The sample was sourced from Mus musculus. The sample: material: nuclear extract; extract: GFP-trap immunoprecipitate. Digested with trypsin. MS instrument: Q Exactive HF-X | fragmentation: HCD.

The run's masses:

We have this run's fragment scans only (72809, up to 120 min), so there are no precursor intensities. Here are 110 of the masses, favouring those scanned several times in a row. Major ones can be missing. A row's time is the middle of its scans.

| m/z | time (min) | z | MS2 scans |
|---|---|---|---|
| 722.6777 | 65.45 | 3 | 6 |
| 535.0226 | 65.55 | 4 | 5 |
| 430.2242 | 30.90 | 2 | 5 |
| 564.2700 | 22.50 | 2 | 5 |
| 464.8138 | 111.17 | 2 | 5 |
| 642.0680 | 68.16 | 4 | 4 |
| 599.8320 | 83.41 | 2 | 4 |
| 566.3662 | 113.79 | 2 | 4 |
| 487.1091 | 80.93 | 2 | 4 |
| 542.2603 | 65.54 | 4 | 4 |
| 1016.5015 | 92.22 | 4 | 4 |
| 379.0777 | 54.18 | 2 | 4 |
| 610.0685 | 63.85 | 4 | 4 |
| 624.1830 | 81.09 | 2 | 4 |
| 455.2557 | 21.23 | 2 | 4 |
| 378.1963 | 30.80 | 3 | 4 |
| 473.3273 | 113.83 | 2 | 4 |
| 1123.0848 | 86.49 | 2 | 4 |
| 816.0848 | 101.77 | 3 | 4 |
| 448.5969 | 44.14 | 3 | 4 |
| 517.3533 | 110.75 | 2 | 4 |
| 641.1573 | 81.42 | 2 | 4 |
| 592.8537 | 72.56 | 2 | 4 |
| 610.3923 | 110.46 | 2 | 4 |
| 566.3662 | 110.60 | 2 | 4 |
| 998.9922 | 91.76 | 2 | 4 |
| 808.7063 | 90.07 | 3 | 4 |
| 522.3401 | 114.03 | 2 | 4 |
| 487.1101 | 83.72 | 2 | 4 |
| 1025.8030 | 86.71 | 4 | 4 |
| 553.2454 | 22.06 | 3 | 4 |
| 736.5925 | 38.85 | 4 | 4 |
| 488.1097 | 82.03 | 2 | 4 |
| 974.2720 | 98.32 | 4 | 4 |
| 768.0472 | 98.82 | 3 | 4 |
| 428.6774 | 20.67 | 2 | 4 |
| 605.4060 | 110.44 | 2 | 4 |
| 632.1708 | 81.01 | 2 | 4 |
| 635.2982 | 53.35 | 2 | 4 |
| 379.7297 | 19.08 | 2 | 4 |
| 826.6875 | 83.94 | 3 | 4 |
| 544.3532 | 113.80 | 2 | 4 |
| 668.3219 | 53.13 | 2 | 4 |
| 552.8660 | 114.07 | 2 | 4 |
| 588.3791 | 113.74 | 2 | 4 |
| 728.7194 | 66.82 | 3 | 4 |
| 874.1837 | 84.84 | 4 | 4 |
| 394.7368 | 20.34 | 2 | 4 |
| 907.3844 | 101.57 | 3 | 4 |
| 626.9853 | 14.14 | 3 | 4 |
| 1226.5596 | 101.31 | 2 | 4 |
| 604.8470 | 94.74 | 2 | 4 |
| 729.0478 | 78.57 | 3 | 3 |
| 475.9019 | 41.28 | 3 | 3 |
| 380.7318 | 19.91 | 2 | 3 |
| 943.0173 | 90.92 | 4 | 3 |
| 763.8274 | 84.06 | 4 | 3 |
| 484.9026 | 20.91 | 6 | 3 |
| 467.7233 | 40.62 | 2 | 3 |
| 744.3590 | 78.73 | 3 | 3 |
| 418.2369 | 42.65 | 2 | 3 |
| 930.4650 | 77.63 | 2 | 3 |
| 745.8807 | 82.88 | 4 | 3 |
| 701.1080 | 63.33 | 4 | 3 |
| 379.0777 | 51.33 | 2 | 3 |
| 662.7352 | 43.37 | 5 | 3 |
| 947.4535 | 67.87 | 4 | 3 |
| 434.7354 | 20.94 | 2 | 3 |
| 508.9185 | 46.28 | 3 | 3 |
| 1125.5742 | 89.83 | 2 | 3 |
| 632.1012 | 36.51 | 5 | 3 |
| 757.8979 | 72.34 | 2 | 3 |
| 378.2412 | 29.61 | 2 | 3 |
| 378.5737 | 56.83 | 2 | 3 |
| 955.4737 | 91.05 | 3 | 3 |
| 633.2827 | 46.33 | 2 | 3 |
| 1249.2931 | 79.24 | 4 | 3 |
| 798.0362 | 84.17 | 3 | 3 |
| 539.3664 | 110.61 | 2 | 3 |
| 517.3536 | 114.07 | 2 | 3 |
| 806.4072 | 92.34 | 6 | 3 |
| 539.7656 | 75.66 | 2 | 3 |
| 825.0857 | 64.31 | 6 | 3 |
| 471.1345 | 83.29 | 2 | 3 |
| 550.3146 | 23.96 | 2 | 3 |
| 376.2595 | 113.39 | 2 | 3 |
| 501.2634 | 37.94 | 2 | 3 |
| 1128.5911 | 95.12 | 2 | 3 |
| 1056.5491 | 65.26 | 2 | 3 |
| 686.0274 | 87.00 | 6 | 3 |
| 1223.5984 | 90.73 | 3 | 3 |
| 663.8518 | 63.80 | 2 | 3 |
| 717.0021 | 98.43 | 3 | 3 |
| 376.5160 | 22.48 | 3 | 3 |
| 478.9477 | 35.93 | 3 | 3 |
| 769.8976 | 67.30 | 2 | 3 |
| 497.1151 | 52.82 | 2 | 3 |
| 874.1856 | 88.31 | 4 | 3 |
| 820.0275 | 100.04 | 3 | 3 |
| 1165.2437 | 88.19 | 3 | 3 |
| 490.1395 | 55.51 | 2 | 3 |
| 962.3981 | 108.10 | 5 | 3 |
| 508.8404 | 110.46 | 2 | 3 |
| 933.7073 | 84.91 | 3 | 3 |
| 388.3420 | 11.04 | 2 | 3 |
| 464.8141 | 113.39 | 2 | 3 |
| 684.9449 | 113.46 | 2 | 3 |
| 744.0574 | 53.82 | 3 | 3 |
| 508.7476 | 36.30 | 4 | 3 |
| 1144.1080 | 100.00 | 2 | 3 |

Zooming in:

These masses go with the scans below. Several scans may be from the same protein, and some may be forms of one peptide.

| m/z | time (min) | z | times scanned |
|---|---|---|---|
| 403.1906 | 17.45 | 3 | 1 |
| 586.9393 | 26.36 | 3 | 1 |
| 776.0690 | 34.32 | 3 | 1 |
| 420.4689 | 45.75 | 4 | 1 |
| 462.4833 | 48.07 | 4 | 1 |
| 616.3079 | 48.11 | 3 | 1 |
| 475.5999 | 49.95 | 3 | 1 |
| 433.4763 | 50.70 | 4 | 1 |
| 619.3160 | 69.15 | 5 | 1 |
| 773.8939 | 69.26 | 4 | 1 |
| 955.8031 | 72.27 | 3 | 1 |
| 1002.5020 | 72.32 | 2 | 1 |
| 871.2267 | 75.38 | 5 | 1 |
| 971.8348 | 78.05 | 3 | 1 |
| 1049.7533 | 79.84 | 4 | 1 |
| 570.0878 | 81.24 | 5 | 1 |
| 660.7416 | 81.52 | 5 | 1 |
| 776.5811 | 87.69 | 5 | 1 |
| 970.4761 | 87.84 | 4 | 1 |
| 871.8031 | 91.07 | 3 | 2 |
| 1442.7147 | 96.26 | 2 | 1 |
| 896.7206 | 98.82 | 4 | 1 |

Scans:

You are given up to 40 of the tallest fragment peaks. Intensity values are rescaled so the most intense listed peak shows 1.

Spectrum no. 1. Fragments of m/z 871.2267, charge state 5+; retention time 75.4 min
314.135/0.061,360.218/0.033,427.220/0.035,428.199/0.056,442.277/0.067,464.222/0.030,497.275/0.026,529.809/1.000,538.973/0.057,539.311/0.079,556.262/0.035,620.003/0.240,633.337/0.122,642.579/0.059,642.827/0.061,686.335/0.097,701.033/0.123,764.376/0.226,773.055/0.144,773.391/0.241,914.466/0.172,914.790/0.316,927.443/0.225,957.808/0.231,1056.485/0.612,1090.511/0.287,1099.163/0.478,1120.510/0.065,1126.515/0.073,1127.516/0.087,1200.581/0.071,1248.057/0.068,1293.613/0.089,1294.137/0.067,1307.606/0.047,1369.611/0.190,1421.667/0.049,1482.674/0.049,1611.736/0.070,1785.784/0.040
Proposed peptide: RSIFEMYEPSELESSHLTDQDNEIRATDLPERFQLR - 90%
Source protein: Transcription elongation factor SPT6 (Supt6h, Q62383)
Explained peaks: 314.14 EPS internal; 360.22 y5 2+; 427.22 PSEL internal; 442.28 IRAT internal; 464.22 b7 2+; 529.81 y8 2+; 538.97 y13 3+; 539.31 y13 3+ 13C; 556.26 PSELE internal; 620.00 y15 3+; 633.34 b5; 701.03 y17 3+; 764.38 b6; 773.06 y19 3+; 773.39 y19 3+ 13C; 914.47 y23 3+; 927.44 b7; 1056.49 b8; 1126.52 b19 2+; 1248.06 b21 2+; 1369.61 b11; 1611.74 b13; 1785.78 b15

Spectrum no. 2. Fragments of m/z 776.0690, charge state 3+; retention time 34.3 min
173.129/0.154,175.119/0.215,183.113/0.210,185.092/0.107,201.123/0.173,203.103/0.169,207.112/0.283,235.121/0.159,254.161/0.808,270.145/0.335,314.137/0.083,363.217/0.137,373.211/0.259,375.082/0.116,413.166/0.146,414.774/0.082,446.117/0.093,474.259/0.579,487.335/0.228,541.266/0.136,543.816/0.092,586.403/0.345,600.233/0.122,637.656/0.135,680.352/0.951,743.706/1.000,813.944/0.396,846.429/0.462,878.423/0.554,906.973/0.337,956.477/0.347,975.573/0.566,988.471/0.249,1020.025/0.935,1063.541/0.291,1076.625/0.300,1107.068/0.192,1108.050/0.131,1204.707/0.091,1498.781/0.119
Proposed peptide: LSSPEADKGPEEEENKVLARK - 99%
Source protein: Homeobox protein NANOG (Nanog, Q80Z64)
Explained peaks: 173.13 a2; 183.11 b2-H2O; 201.12 b2; 270.15 b3-H2O; 314.14 SPE internal; 413.17 PEAD internal; 414.77 y7 2+; 487.34 y4; 543.82 y9 2+; 586.40 y5; 680.35 y18 3+; 813.94 y14 2+; 906.97 y16 2+; 1020.03 y18 2+; 1063.54 y19 2+; 1498.78 y13

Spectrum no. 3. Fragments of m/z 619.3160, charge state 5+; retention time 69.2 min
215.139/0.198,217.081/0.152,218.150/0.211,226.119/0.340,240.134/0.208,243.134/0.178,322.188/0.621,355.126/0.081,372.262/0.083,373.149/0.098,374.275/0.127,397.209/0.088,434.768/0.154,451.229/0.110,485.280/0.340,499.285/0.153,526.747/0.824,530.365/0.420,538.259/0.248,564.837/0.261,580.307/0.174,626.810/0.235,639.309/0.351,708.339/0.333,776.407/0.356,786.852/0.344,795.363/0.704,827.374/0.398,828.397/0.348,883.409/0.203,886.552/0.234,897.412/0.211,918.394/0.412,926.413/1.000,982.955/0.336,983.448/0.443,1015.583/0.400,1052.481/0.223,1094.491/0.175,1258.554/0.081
Proposed peptide: KRPSFDDRLEDDDFDLIEENLGVKVK - 90%
Source protein: Transcription elongation factor SPT6 (Supt6h, Q62383)
Explained peaks: 374.28 y3; 434.77 y8-H2O 2+; 499.29 y9-H2O 2+; 530.37 y5; 564.84 y10 2+; 786.85 b13-NH3 2+; 795.36 b13 2+; 828.40 b7-H2O; 926.41 b15 2+; 982.96 b16 2+; 1015.58 y9

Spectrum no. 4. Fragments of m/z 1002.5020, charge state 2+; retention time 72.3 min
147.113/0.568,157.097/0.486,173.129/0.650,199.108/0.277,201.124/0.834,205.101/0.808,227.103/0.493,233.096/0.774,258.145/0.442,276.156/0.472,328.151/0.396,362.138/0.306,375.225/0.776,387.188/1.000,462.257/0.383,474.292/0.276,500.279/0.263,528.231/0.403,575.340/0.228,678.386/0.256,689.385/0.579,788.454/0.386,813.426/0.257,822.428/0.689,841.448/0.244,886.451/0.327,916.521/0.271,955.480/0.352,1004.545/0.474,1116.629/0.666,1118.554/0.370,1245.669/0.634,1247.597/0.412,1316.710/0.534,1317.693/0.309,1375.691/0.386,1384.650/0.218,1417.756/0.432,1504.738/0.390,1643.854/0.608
Proposed peptide: SLADIEKEYNYGFVVEK - 99%
Source protein: Multivesicular body subunit 12A (Mvb12a, Q78HU3)
Explained peaks: 147.11 y1; 173.13 a2; 201.12 b2; 258.15 y2-H2O; 276.16 y2; 375.23 y3; 387.19 b4; 474.29 y4; 678.39 y6; 841.45 y7; 886.45 b8; 1118.55 y9; 1247.60 y10; 1375.69 y11; 1504.74 y12

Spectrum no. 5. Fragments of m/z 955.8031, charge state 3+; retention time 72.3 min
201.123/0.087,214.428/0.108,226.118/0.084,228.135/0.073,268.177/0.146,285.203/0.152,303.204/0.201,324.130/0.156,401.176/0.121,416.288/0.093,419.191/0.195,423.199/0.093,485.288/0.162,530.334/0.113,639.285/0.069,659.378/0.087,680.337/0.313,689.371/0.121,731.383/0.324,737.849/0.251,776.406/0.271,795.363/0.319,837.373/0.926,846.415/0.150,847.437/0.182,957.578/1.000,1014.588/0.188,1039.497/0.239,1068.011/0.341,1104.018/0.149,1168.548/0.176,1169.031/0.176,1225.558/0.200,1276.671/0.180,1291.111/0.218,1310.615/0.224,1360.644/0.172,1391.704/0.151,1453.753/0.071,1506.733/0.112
Proposed peptide: KRPSFDDRLEDDDFDLIEENLGVK - 99%
Source protein: Transcription elongation factor SPT6 (Supt6h, Q62383)
Explained peaks: 228.14 NL internal; 268.18 b2-NH3; 285.20 b2; 303.20 y3; 416.29 y4; 530.33 y5; 659.38 y6; 680.34 b11 2+; 731.38 b6; 737.85 b12 2+; 795.36 b13 2+; 846.42 b7; 1014.59 y9; 1039.50 b17 2+; 1068.01 y18 2+; 1104.02 b18 2+; 1168.55 b19 2+; 1225.56 b20 2+; 1276.67 y11; 1291.11 y22 2+; 1310.62 b22 2+; 1360.64 y23-NH3 2+; 1391.70 y12; 1506.73 y13

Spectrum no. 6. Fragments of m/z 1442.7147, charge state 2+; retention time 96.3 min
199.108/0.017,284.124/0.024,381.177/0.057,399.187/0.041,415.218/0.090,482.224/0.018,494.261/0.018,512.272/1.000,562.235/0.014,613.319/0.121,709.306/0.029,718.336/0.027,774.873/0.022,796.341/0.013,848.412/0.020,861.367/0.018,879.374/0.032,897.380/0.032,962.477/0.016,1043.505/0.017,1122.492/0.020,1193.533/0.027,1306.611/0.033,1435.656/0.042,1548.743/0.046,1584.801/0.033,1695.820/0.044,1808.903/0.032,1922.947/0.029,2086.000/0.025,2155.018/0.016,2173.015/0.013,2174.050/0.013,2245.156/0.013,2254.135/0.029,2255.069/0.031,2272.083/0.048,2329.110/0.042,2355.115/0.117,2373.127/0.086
Proposed peptide: ESHAHFSTPQALELFLNYSVTPPGEI - 99%
Source protein: Homeobox protein NANOG (Nanog, Q80Z64)
Explained peaks: 199.11 TP internal; 284.12 PGE internal; 381.18 PPGE internal; 415.22 y4; 494.26 y5-H2O; 512.27 y5; 562.24 b5; 613.32 y6; 709.31 b6; 718.34 b13 2+; 774.87 b14 2+; 796.34 b7; 848.41 b15 2+; 879.37 b8-H2O; 897.38 b8; 962.48 y9; 1043.51 b18 2+; 1122.49 b10; 1193.53 b11; 1306.61 b12; 1435.66 b13; 1548.74 b14; 1695.82 b15; 1808.90 b16; 1922.95 b17; 2086.00 b18; 2155.02 b19-H2O; 2173.02 b19; 2254.14 b20-H2O; 2255.07 b20-NH3; 2272.08 b20; 2355.12 b21-H2O; 2373.13 b21

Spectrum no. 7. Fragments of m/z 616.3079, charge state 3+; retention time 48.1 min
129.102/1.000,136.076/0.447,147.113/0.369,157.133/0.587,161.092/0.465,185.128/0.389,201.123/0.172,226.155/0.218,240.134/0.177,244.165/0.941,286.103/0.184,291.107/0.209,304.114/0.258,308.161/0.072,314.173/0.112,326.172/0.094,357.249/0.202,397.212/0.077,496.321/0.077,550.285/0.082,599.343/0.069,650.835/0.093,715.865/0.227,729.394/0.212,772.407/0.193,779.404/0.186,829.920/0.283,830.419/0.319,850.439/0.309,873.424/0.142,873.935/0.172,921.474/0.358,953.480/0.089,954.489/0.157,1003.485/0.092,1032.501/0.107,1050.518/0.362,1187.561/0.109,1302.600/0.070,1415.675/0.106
Proposed peptide: TSDLMDRNNEWKLPK - 99%
Source protein: Transcription elongation factor SPT6 (Supt6h, Q62383)
Explained peaks: 129.10 y1-H2O; 147.11 y1; 161.09 a2; 226.16 y2-H2O; 244.17 y2; 286.10 b3-H2O; 304.11 b3; 357.25 y3; 715.87 y11 2+; 772.41 y12 2+; 829.92 y13 2+; 830.42 y13 2+ 13C

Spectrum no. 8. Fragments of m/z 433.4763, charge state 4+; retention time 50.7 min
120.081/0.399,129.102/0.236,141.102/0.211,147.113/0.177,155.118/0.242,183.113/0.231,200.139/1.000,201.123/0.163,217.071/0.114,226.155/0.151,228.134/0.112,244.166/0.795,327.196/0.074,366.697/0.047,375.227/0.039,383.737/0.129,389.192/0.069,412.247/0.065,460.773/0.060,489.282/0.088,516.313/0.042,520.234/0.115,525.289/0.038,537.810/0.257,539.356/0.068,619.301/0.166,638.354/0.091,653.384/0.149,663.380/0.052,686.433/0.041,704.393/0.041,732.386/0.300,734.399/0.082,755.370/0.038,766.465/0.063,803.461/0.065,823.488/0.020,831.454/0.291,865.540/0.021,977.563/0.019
Proposed peptide: AGDQGVPGEPGAVGPLGPR - 60%; alternatively none of these - 40%
Source protein: Collagen alpha-2(V) chain (Col5a2, Q3U962), if the peptide is right
Explained peaks: 375.23 y8-NH3 2+; 383.74 y8 2+; 412.25 y9 2+; 460.77 y10 2+; 766.47 y8; 823.49 y9

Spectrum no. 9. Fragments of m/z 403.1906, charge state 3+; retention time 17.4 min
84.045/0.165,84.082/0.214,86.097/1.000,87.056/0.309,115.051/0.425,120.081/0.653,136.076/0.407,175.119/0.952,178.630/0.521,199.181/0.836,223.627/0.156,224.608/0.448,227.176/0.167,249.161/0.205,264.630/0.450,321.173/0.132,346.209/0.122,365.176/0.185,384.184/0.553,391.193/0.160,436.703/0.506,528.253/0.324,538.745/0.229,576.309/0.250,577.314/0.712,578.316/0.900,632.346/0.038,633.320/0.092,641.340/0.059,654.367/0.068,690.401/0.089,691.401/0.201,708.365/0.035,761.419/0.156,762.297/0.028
Proposed peptide: no confident match

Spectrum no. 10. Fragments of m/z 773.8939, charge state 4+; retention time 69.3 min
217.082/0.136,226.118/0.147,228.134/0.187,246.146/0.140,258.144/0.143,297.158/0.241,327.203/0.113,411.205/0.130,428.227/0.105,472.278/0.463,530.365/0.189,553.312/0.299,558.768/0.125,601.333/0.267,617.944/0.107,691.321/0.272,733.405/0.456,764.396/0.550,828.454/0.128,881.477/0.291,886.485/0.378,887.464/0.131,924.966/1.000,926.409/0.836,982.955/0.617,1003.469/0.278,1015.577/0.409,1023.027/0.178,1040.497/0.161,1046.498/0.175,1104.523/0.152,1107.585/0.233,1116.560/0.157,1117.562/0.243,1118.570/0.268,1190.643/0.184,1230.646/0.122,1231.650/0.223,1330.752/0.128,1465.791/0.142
The same neutral mass as scan 3, in a different charge state and at about the same time. The peaks in common include that scan's b15 2+, b16 2+, y5 and y9.
Proposed peptide: KRPSFDDRLEDDDFDLIEENLGVKVK - 60%; alternatively none of these - 40%
Source protein: Transcription elongation factor SPT6 (Supt6h, Q62383), if the peptide is right
Explained peaks: 530.37 y5; 617.94 b15 3+; 924.97 y16 2+; 926.41 b15 2+; 982.96 b16 2+; 1015.58 y9

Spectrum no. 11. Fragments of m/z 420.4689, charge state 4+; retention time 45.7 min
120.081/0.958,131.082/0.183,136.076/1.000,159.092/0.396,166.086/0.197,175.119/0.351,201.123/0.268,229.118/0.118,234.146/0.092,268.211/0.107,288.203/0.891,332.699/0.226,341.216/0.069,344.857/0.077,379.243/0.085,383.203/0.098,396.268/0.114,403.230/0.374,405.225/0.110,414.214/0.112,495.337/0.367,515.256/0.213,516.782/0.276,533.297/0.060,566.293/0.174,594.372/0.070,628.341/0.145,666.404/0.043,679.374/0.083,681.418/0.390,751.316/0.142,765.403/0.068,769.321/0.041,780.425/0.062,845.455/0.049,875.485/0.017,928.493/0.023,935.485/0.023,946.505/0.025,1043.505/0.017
Proposed peptide: QGYGDKHITLYDIR - 90%
Source protein: Transcription elongation factor SPT6 (Supt6h, Q62383)
Explained peaks: 136.08 imm Y; 175.12 y1; 288.20 y2; 379.24 KHI internal; 403.23 y3; 566.29 y4; 628.34 y10-H2O 2+; 679.37 y5; 769.32 b7-NH3; 780.43 y6

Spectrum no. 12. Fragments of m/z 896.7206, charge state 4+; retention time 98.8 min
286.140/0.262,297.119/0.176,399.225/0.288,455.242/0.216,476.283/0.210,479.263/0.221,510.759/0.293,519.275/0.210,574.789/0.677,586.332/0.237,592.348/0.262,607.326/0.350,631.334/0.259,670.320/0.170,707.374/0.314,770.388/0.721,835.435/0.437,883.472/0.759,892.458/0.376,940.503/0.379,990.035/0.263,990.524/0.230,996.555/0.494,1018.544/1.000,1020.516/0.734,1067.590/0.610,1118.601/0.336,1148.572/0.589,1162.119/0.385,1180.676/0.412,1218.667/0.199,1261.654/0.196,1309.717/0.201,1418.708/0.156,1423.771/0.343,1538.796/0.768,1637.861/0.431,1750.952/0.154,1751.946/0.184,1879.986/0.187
Proposed peptide: IVHELDQGQQLSSIGVELVDNELAILYMNSKK - 99%
Source protein: Transcription elongation factor SPT6 (Supt6h, Q62383)
Explained peaks: 286.14 GVE internal; 399.23 IGVE internal; 476.28 y4; 479.26 b4; 510.76 b9 2+; 574.79 b10 2+; 592.35 b5; 607.33 y5; 631.33 b11 2+; 707.37 b6; 770.39 y6; 835.44 b7; 883.47 y7; 892.46 b8; 940.50 y16 2+; 990.04 y17 2+; 996.56 y8; 1018.54 y18 2+; 1020.52 b9; 1067.59 y9; 1118.60 y20 2+; 1148.57 b10; 1162.12 y21 2+; 1180.68 y10; 1218.67 y22 2+; 1261.65 b11; 1309.72 y11; 1418.71 b13-NH3; 1423.77 y12; 1538.80 y13; 1637.86 y14; 1750.95 y15; 1751.95 y15 13C; 1879.99 y16

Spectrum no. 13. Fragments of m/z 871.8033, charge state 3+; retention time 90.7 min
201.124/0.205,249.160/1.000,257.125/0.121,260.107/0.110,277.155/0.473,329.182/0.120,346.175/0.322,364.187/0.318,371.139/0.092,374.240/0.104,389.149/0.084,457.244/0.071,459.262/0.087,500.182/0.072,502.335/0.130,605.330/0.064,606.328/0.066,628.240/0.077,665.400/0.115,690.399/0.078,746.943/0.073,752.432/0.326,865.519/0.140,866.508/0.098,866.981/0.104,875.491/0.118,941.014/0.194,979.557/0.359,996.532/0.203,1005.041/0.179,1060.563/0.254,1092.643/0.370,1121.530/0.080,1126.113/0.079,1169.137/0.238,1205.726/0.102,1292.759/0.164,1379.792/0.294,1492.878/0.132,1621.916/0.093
Proposed peptide: YLSLQQMQELSSILNLSYKQVK - 99%
Source protein: Homeobox protein NANOG (Nanog, Q80Z64)
Explained peaks: 201.12 LS internal; 249.16 a2; 257.13 QQ internal; 260.11 QM internal; 277.16 b2; 329.18 SLQ internal; 346.18 b3-H2O; 364.19 b3; 371.14 MQE-H2O internal; 374.24 y3; 389.15 MQE internal; 457.24 SLQQ internal; 459.26 b4-H2O; 502.34 y4; 605.33 b5; 665.40 y5; 690.40 y12 2+; 746.94 y13 2+; 752.43 y6; 865.52 y7; 866.98 y15-NH3 2+; 875.49 y15 2+; 941.01 y16 2+; 979.56 y8; 996.53 y17-NH3 2+; 1005.04 y17 2+; 1060.56 y18-NH3 2+; 1092.64 y9; 1121.53 b9; 1169.14 y20 2+; 1205.73 y10; 1292.76 y11; 1379.79 y12; 1492.88 y13; 1621.92 y14

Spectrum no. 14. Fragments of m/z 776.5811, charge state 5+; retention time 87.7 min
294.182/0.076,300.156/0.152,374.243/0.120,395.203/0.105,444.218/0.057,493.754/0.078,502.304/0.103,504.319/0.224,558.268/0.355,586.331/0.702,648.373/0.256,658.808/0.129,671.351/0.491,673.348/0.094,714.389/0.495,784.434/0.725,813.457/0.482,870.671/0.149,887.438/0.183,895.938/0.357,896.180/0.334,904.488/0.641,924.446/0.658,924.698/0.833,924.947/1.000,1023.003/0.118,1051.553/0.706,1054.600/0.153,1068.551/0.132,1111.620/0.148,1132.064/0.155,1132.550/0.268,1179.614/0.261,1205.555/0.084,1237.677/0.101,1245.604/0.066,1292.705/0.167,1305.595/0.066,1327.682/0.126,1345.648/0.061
Proposed peptide: ALDTTDMERLKDVQSMDELKDVYNHFLLYYGR - 90%
Source protein: Transcription elongation factor SPT6 (Supt6h, Q62383)
Explained peaks: 300.16 b3; 374.24 FLL internal; 395.20 y3; 558.27 y4; 671.35 y5; 673.35 y10 2+; 784.43 y6; 1023.00 y16 2+; 1051.55 y8-NH3; 1068.55 y8; 1132.06 y18 2+; 1245.60 y20 2+; 1345.65 y10

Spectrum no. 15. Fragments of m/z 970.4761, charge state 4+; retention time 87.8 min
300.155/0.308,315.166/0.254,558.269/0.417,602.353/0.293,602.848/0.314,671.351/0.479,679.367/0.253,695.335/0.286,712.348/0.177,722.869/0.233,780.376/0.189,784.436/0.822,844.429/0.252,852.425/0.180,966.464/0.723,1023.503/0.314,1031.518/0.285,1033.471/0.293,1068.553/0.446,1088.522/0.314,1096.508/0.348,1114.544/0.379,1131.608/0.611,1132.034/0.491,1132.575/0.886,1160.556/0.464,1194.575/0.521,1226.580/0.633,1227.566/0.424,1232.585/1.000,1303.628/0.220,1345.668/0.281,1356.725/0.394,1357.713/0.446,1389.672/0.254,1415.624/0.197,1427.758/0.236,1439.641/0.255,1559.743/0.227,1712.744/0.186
The same neutral mass as scan 14, in a different charge state and at about the same time. The peaks in common include scan 14's b3, y4, y5, y6, y8 and y10.
Proposed peptide: ALDTTDMERLKDVQSMDELKDVYNHFLLYYGR - 90%
Source protein: Transcription elongation factor SPT6 (Supt6h, Q62383)
Explained peaks: 300.16 b3; 315.17 VQS internal; 558.27 y4; 671.35 y5; 695.34 b12 2+; 722.87 y11 2+; 780.38 y12 2+; 784.44 y6; 844.43 y13 2+; 852.43 b15 2+; 966.46 b17-H2O 2+; 1033.47 b9; 1068.55 y8; 1088.52 y17 2+; 1096.51 b19 2+; 1132.03 y18 2+; 1160.56 b20 2+; 1345.67 y10; 1389.67 b12; 1559.74 y12

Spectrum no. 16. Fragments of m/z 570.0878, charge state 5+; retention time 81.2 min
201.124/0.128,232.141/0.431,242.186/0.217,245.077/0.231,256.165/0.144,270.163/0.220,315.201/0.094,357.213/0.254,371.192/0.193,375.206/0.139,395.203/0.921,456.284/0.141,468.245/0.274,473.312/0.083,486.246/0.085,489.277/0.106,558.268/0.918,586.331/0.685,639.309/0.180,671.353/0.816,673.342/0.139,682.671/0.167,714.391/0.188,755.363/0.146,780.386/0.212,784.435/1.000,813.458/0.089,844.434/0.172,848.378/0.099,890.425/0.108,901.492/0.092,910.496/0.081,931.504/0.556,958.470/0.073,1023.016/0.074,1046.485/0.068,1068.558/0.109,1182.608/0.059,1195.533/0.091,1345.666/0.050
Relative to scan 14, the neutral mass is about 1032.47 Da lighter. The peaks in common include that scan's y3, y4, y5, y6, y8, y10, y10 2+ and y16 2+.
Proposed peptide: LKDVQSMDELKDVYNHFLLYYGR - 99%
Source protein: Transcription elongation factor SPT6 (Supt6h, Q62383)
Explained peaks: 232.14 y2; 242.19 b2; 245.08 DE internal; 357.21 b3; 395.20 y3; 456.28 b4; 558.27 y4; 639.31 b16 3+; 671.35 y5; 673.34 y10 2+; 780.39 y12 2+; 784.44 y6; 844.43 y13 2+; 931.50 y7; 958.47 b16 2+; 1023.02 y16 2+; 1046.49 b9; 1068.56 y8; 1182.61 y9; 1345.67 y10

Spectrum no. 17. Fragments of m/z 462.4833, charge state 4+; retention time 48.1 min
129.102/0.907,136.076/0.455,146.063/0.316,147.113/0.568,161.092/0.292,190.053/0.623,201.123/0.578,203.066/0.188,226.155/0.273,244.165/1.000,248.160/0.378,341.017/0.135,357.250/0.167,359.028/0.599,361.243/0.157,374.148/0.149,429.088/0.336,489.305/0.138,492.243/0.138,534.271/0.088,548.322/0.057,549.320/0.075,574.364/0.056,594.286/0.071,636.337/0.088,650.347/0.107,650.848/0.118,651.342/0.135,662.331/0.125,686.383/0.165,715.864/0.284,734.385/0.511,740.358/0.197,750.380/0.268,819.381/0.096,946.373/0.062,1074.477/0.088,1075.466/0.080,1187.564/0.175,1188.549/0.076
The same neutral mass as scan 7, in a different charge state and at about the same time. Recurring here: scan 7's y1, y2, y3 and y11 2+.
Proposed peptide: TSDLMDRNNEWKLPK - 90%
Source protein: Transcription elongation factor SPT6 (Supt6h, Q62383)
Explained peaks: 129.10 y1-H2O; 147.11 y1; 161.09 a2; 226.16 y2-H2O; 244.17 y2; 357.25 y3; 650.35 y10 2+; 650.85 y10 2+ 13C; 715.86 y11 2+

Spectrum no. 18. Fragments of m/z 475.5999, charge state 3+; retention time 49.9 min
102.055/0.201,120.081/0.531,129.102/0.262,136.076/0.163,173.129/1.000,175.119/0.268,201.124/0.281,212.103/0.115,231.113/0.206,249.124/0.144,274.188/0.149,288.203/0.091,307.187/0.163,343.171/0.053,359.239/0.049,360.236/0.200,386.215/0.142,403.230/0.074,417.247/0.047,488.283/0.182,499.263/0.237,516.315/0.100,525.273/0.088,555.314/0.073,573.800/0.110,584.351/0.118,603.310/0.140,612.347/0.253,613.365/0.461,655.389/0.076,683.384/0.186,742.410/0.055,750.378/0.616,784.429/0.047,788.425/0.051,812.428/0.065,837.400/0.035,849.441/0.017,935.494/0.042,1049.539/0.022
Proposed peptide: RADVGLAEPLEVR - 99%
Source protein: Fanconi-associated nuclease 1 (Fan1, Q69ZT1)
Explained peaks: 102.06 imm E; 175.12 y1; 274.19 y2; 307.19 y5 2+; 343.17 b3; 403.23 y3; 499.26 b5; 516.32 y4; 584.35 a6; 612.35 b6; 613.37 y5; 655.39 a7; 683.38 b7; 742.41 y6; 784.43 a8; 812.43 b8
Further peaks fit a co-eluting peptide: EFPNFDKQELR/3 at m/z 474.91, with 288.20 y2; 417.25 y3; 788.43 y6; 935.49 y7; 1049.54 y8

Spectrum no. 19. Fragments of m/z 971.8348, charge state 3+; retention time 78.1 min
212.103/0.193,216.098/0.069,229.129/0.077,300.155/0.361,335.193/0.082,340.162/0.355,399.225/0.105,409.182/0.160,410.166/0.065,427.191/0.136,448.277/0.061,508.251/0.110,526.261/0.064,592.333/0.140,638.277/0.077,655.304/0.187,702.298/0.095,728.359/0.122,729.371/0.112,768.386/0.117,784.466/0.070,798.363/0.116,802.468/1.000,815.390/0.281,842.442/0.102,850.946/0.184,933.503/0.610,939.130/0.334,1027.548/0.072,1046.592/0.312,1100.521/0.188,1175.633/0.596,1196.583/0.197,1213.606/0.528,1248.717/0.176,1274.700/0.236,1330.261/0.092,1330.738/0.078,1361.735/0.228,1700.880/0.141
Proposed peptide: DALVSKDQNELPNQSVEIMPLGSLTSK - 99%
Source protein: Fanconi-associated nuclease 1 (Fan1, Q69ZT1)
Explained peaks: 212.10 PN internal; 216.10 QS internal; 300.16 b3; 335.19 y3; 340.16 PNQ internal; 399.23 b4; 427.19 PNQS internal; 448.28 y4; 526.26 PNQSV internal; 592.33 y6; 655.30 PNQSVE internal; 729.37 b7; 802.47 y8; 842.44 y16-NH3 2+; 850.95 y16 2+; 933.50 y9; 1046.59 y10; 1100.52 b10; 1175.63 y11; 1196.58 b11-NH3; 1213.61 b11; 1274.70 y12; 1361.74 y13; 1700.88 y16

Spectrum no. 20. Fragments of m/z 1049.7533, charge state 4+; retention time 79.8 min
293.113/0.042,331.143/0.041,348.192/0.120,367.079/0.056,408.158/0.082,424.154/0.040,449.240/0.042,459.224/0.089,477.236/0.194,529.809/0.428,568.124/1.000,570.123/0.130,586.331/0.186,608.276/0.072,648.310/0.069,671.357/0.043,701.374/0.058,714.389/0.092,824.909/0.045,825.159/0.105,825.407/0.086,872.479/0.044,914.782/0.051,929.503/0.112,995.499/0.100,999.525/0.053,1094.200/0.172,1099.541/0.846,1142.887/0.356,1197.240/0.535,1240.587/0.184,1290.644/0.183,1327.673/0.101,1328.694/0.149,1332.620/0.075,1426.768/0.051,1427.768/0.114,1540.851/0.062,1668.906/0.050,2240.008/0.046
Against scan 1, the neutral mass is about 156.11 Da lighter. Recurring here: that scan's y8 2+. Moved by the same mass: that scan's b5 to 477.24 (b4 here), b6 to 608.28 (b5 here).
Proposed peptide: SIFEMYEPSELESSHLTDQDNEIRATDLPERFQLR - 90%
Source protein: Transcription elongation factor SPT6 (Supt6h, Q62383)
Explained peaks: 348.19 b3; 408.16 FEM internal; 424.15 EMY internal; 449.24 y11 3+; 459.22 b4-H2O; 477.24 b4; 529.81 y8 2+; 608.28 b5; 872.48 y14 2+; 929.50 y15 2+; 1099.54 y28 3+; 1240.59 y31 3+; 1327.67 y22 2+; 1328.69 y11-NH3; 1332.62 y33 3+

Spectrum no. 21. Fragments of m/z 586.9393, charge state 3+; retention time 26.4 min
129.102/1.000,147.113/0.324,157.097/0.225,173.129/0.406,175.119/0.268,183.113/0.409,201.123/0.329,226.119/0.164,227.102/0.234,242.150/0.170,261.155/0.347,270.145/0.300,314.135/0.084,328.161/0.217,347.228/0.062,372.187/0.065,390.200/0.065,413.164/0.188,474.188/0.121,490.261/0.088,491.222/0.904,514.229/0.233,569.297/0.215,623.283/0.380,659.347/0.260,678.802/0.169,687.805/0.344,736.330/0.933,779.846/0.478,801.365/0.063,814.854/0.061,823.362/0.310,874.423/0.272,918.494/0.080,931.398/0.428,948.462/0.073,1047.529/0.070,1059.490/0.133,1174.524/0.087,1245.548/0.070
Against scan 2, this peptide measures about 567.39 Da lighter. Recurring here: scan 2's b2. Moved by the same mass, divided by the ion's charge: that scan's y13 to 931.40 (y8 here), y16 2+ to 623.28 (y11 2+ here), y18 2+ to 736.33 (y13 2+ here), y18 3+ to 491.22 (y13 3+ here), y19 2+ to 779.85 (y14 2+ here).
Proposed peptide: LSSPEADKGPEEEENK - 99%
Source protein: Homeobox protein NANOG (Nanog, Q80Z64)
Explained peaks: 129.10 y1-H2O; 147.11 y1; 173.13 a2; 183.11 b2-H2O; 201.12 b2; 227.10 PE internal; 261.16 y2; 270.15 b3-H2O; 314.14 SPE internal; 372.19 y3-H2O; 390.20 y3; 413.16 PEAD internal; 491.22 y13 3+; 623.28 y11 2+; 678.80 y12-H2O 2+; 687.81 y12 2+; 736.33 y13 2+; 779.85 y14 2+; 814.85 y15-NH3 2+; 823.36 y15 2+; 931.40 y8; 1059.49 y9; 1174.52 y10; 1245.55 y11

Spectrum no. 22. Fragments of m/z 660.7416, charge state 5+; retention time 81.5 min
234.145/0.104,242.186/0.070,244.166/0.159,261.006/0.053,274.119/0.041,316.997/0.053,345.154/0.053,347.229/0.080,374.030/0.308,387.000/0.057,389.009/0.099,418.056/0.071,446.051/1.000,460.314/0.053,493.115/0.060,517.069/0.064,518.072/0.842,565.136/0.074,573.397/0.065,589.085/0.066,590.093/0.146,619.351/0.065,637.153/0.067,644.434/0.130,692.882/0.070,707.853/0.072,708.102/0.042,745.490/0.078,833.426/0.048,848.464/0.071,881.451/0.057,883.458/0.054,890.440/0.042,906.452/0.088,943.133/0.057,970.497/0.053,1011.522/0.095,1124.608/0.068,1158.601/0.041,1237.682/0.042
Against scan 16, the neutral mass is about 453.27 Da heavier. The peaks in common include scan 16's b2. Moved by the same mass: scan 16's y3 to 848.46 (y7 here), y4 to 1011.52 (y8 here), y5 to 1124.61 (y9 here), y6 to 1237.68 (y10 here).
Proposed peptide: LKDVQSMDELKDVYNHFLLYYGRDIPK - 90%
Source protein: Transcription elongation factor SPT6 (Supt6h, Q62383)
Explained peaks: 242.19 b2; 244.17 y2; 619.35 y10 2+; 692.88 y11 2+; 833.43 y20 3+; 848.46 y7; 1011.52 y8; 1124.61 y9; 1237.68 y10

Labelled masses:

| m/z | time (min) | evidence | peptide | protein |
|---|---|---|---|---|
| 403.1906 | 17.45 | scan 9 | unassigned | - |
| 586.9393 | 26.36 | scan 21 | LSSPEADKGPEEEENK | Nanog |
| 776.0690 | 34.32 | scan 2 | LSSPEADKGPEEEENKVLARK | Nanog |
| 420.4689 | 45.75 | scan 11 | QGYGDKHITLYDIR | Supt6h |
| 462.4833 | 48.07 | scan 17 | TSDLMDRNNEWKLPK | Supt6h |
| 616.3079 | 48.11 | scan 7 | TSDLMDRNNEWKLPK | Supt6h |
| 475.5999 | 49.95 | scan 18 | RADVGLAEPLEVR | Fan1 |
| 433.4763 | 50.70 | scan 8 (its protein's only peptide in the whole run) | AGDQGVPGEPGAVGPLGPR (uncertain) | Col5a2, if the peptide is right (rests on one peptide) |
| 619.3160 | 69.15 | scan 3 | KRPSFDDRLEDDDFDLIEENLGVKVK | Supt6h |
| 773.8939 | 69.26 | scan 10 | KRPSFDDRLEDDDFDLIEENLGVKVK (uncertain) | Supt6h, if the peptide is right |
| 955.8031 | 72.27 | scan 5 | KRPSFDDRLEDDDFDLIEENLGVK | Supt6h |
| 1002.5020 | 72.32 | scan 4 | SLADIEKEYNYGFVVEK | Mvb12a |
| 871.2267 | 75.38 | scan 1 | RSIFEMYEPSELESSHLTDQDNEIRATDLPERFQLR | Supt6h |
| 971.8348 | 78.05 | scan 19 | DALVSKDQNELPNQSVEIMPLGSLTSK | Fan1 |
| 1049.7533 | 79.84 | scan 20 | SIFEMYEPSELESSHLTDQDNEIRATDLPERFQLR | Supt6h |
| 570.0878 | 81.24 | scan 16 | LKDVQSMDELKDVYNHFLLYYGR | Supt6h |
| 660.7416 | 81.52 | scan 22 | LKDVQSMDELKDVYNHFLLYYGRDIPK | Supt6h |
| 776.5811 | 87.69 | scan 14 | ALDTTDMERLKDVQSMDELKDVYNHFLLYYGR | Supt6h |
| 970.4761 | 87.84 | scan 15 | ALDTTDMERLKDVQSMDELKDVYNHFLLYYGR | Supt6h |
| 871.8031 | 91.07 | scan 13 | YLSLQQMQELSSILNLSYKQVK | Nanog |
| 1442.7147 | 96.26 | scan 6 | ESHAHFSTPQALELFLNYSVTPPGEI | Nanog |
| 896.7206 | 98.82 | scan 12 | IVHELDQGQQLSSIGVELVDNELAILYMNSKK | Supt6h |

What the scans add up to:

- Scans 1, 3, 5, 7, 11, 12, 14, 15, 16, 17, 20 and 22: 10 peptides of Transcription elongation factor SPT6 (Supt6h, Q62383). These scans cover residues 88-113, 266-301, 442-477, 867-898, 1114-1127 and 1283-1297 of its 1726 residues. Scan 10 may belong here too.
- Scans 2, 6, 13 and 21: 4 peptides of Homeobox protein NANOG (Nanog, Q80Z64). These scans cover residues 76-96, 120-141 and 280-305 of its 305 residues.
- Scans 18 and 19: 2 peptides of Fanconi-associated nuclease 1 (Fan1, Q69ZT1). These scans cover residues 133-159 and 289-301 of its 1020 residues.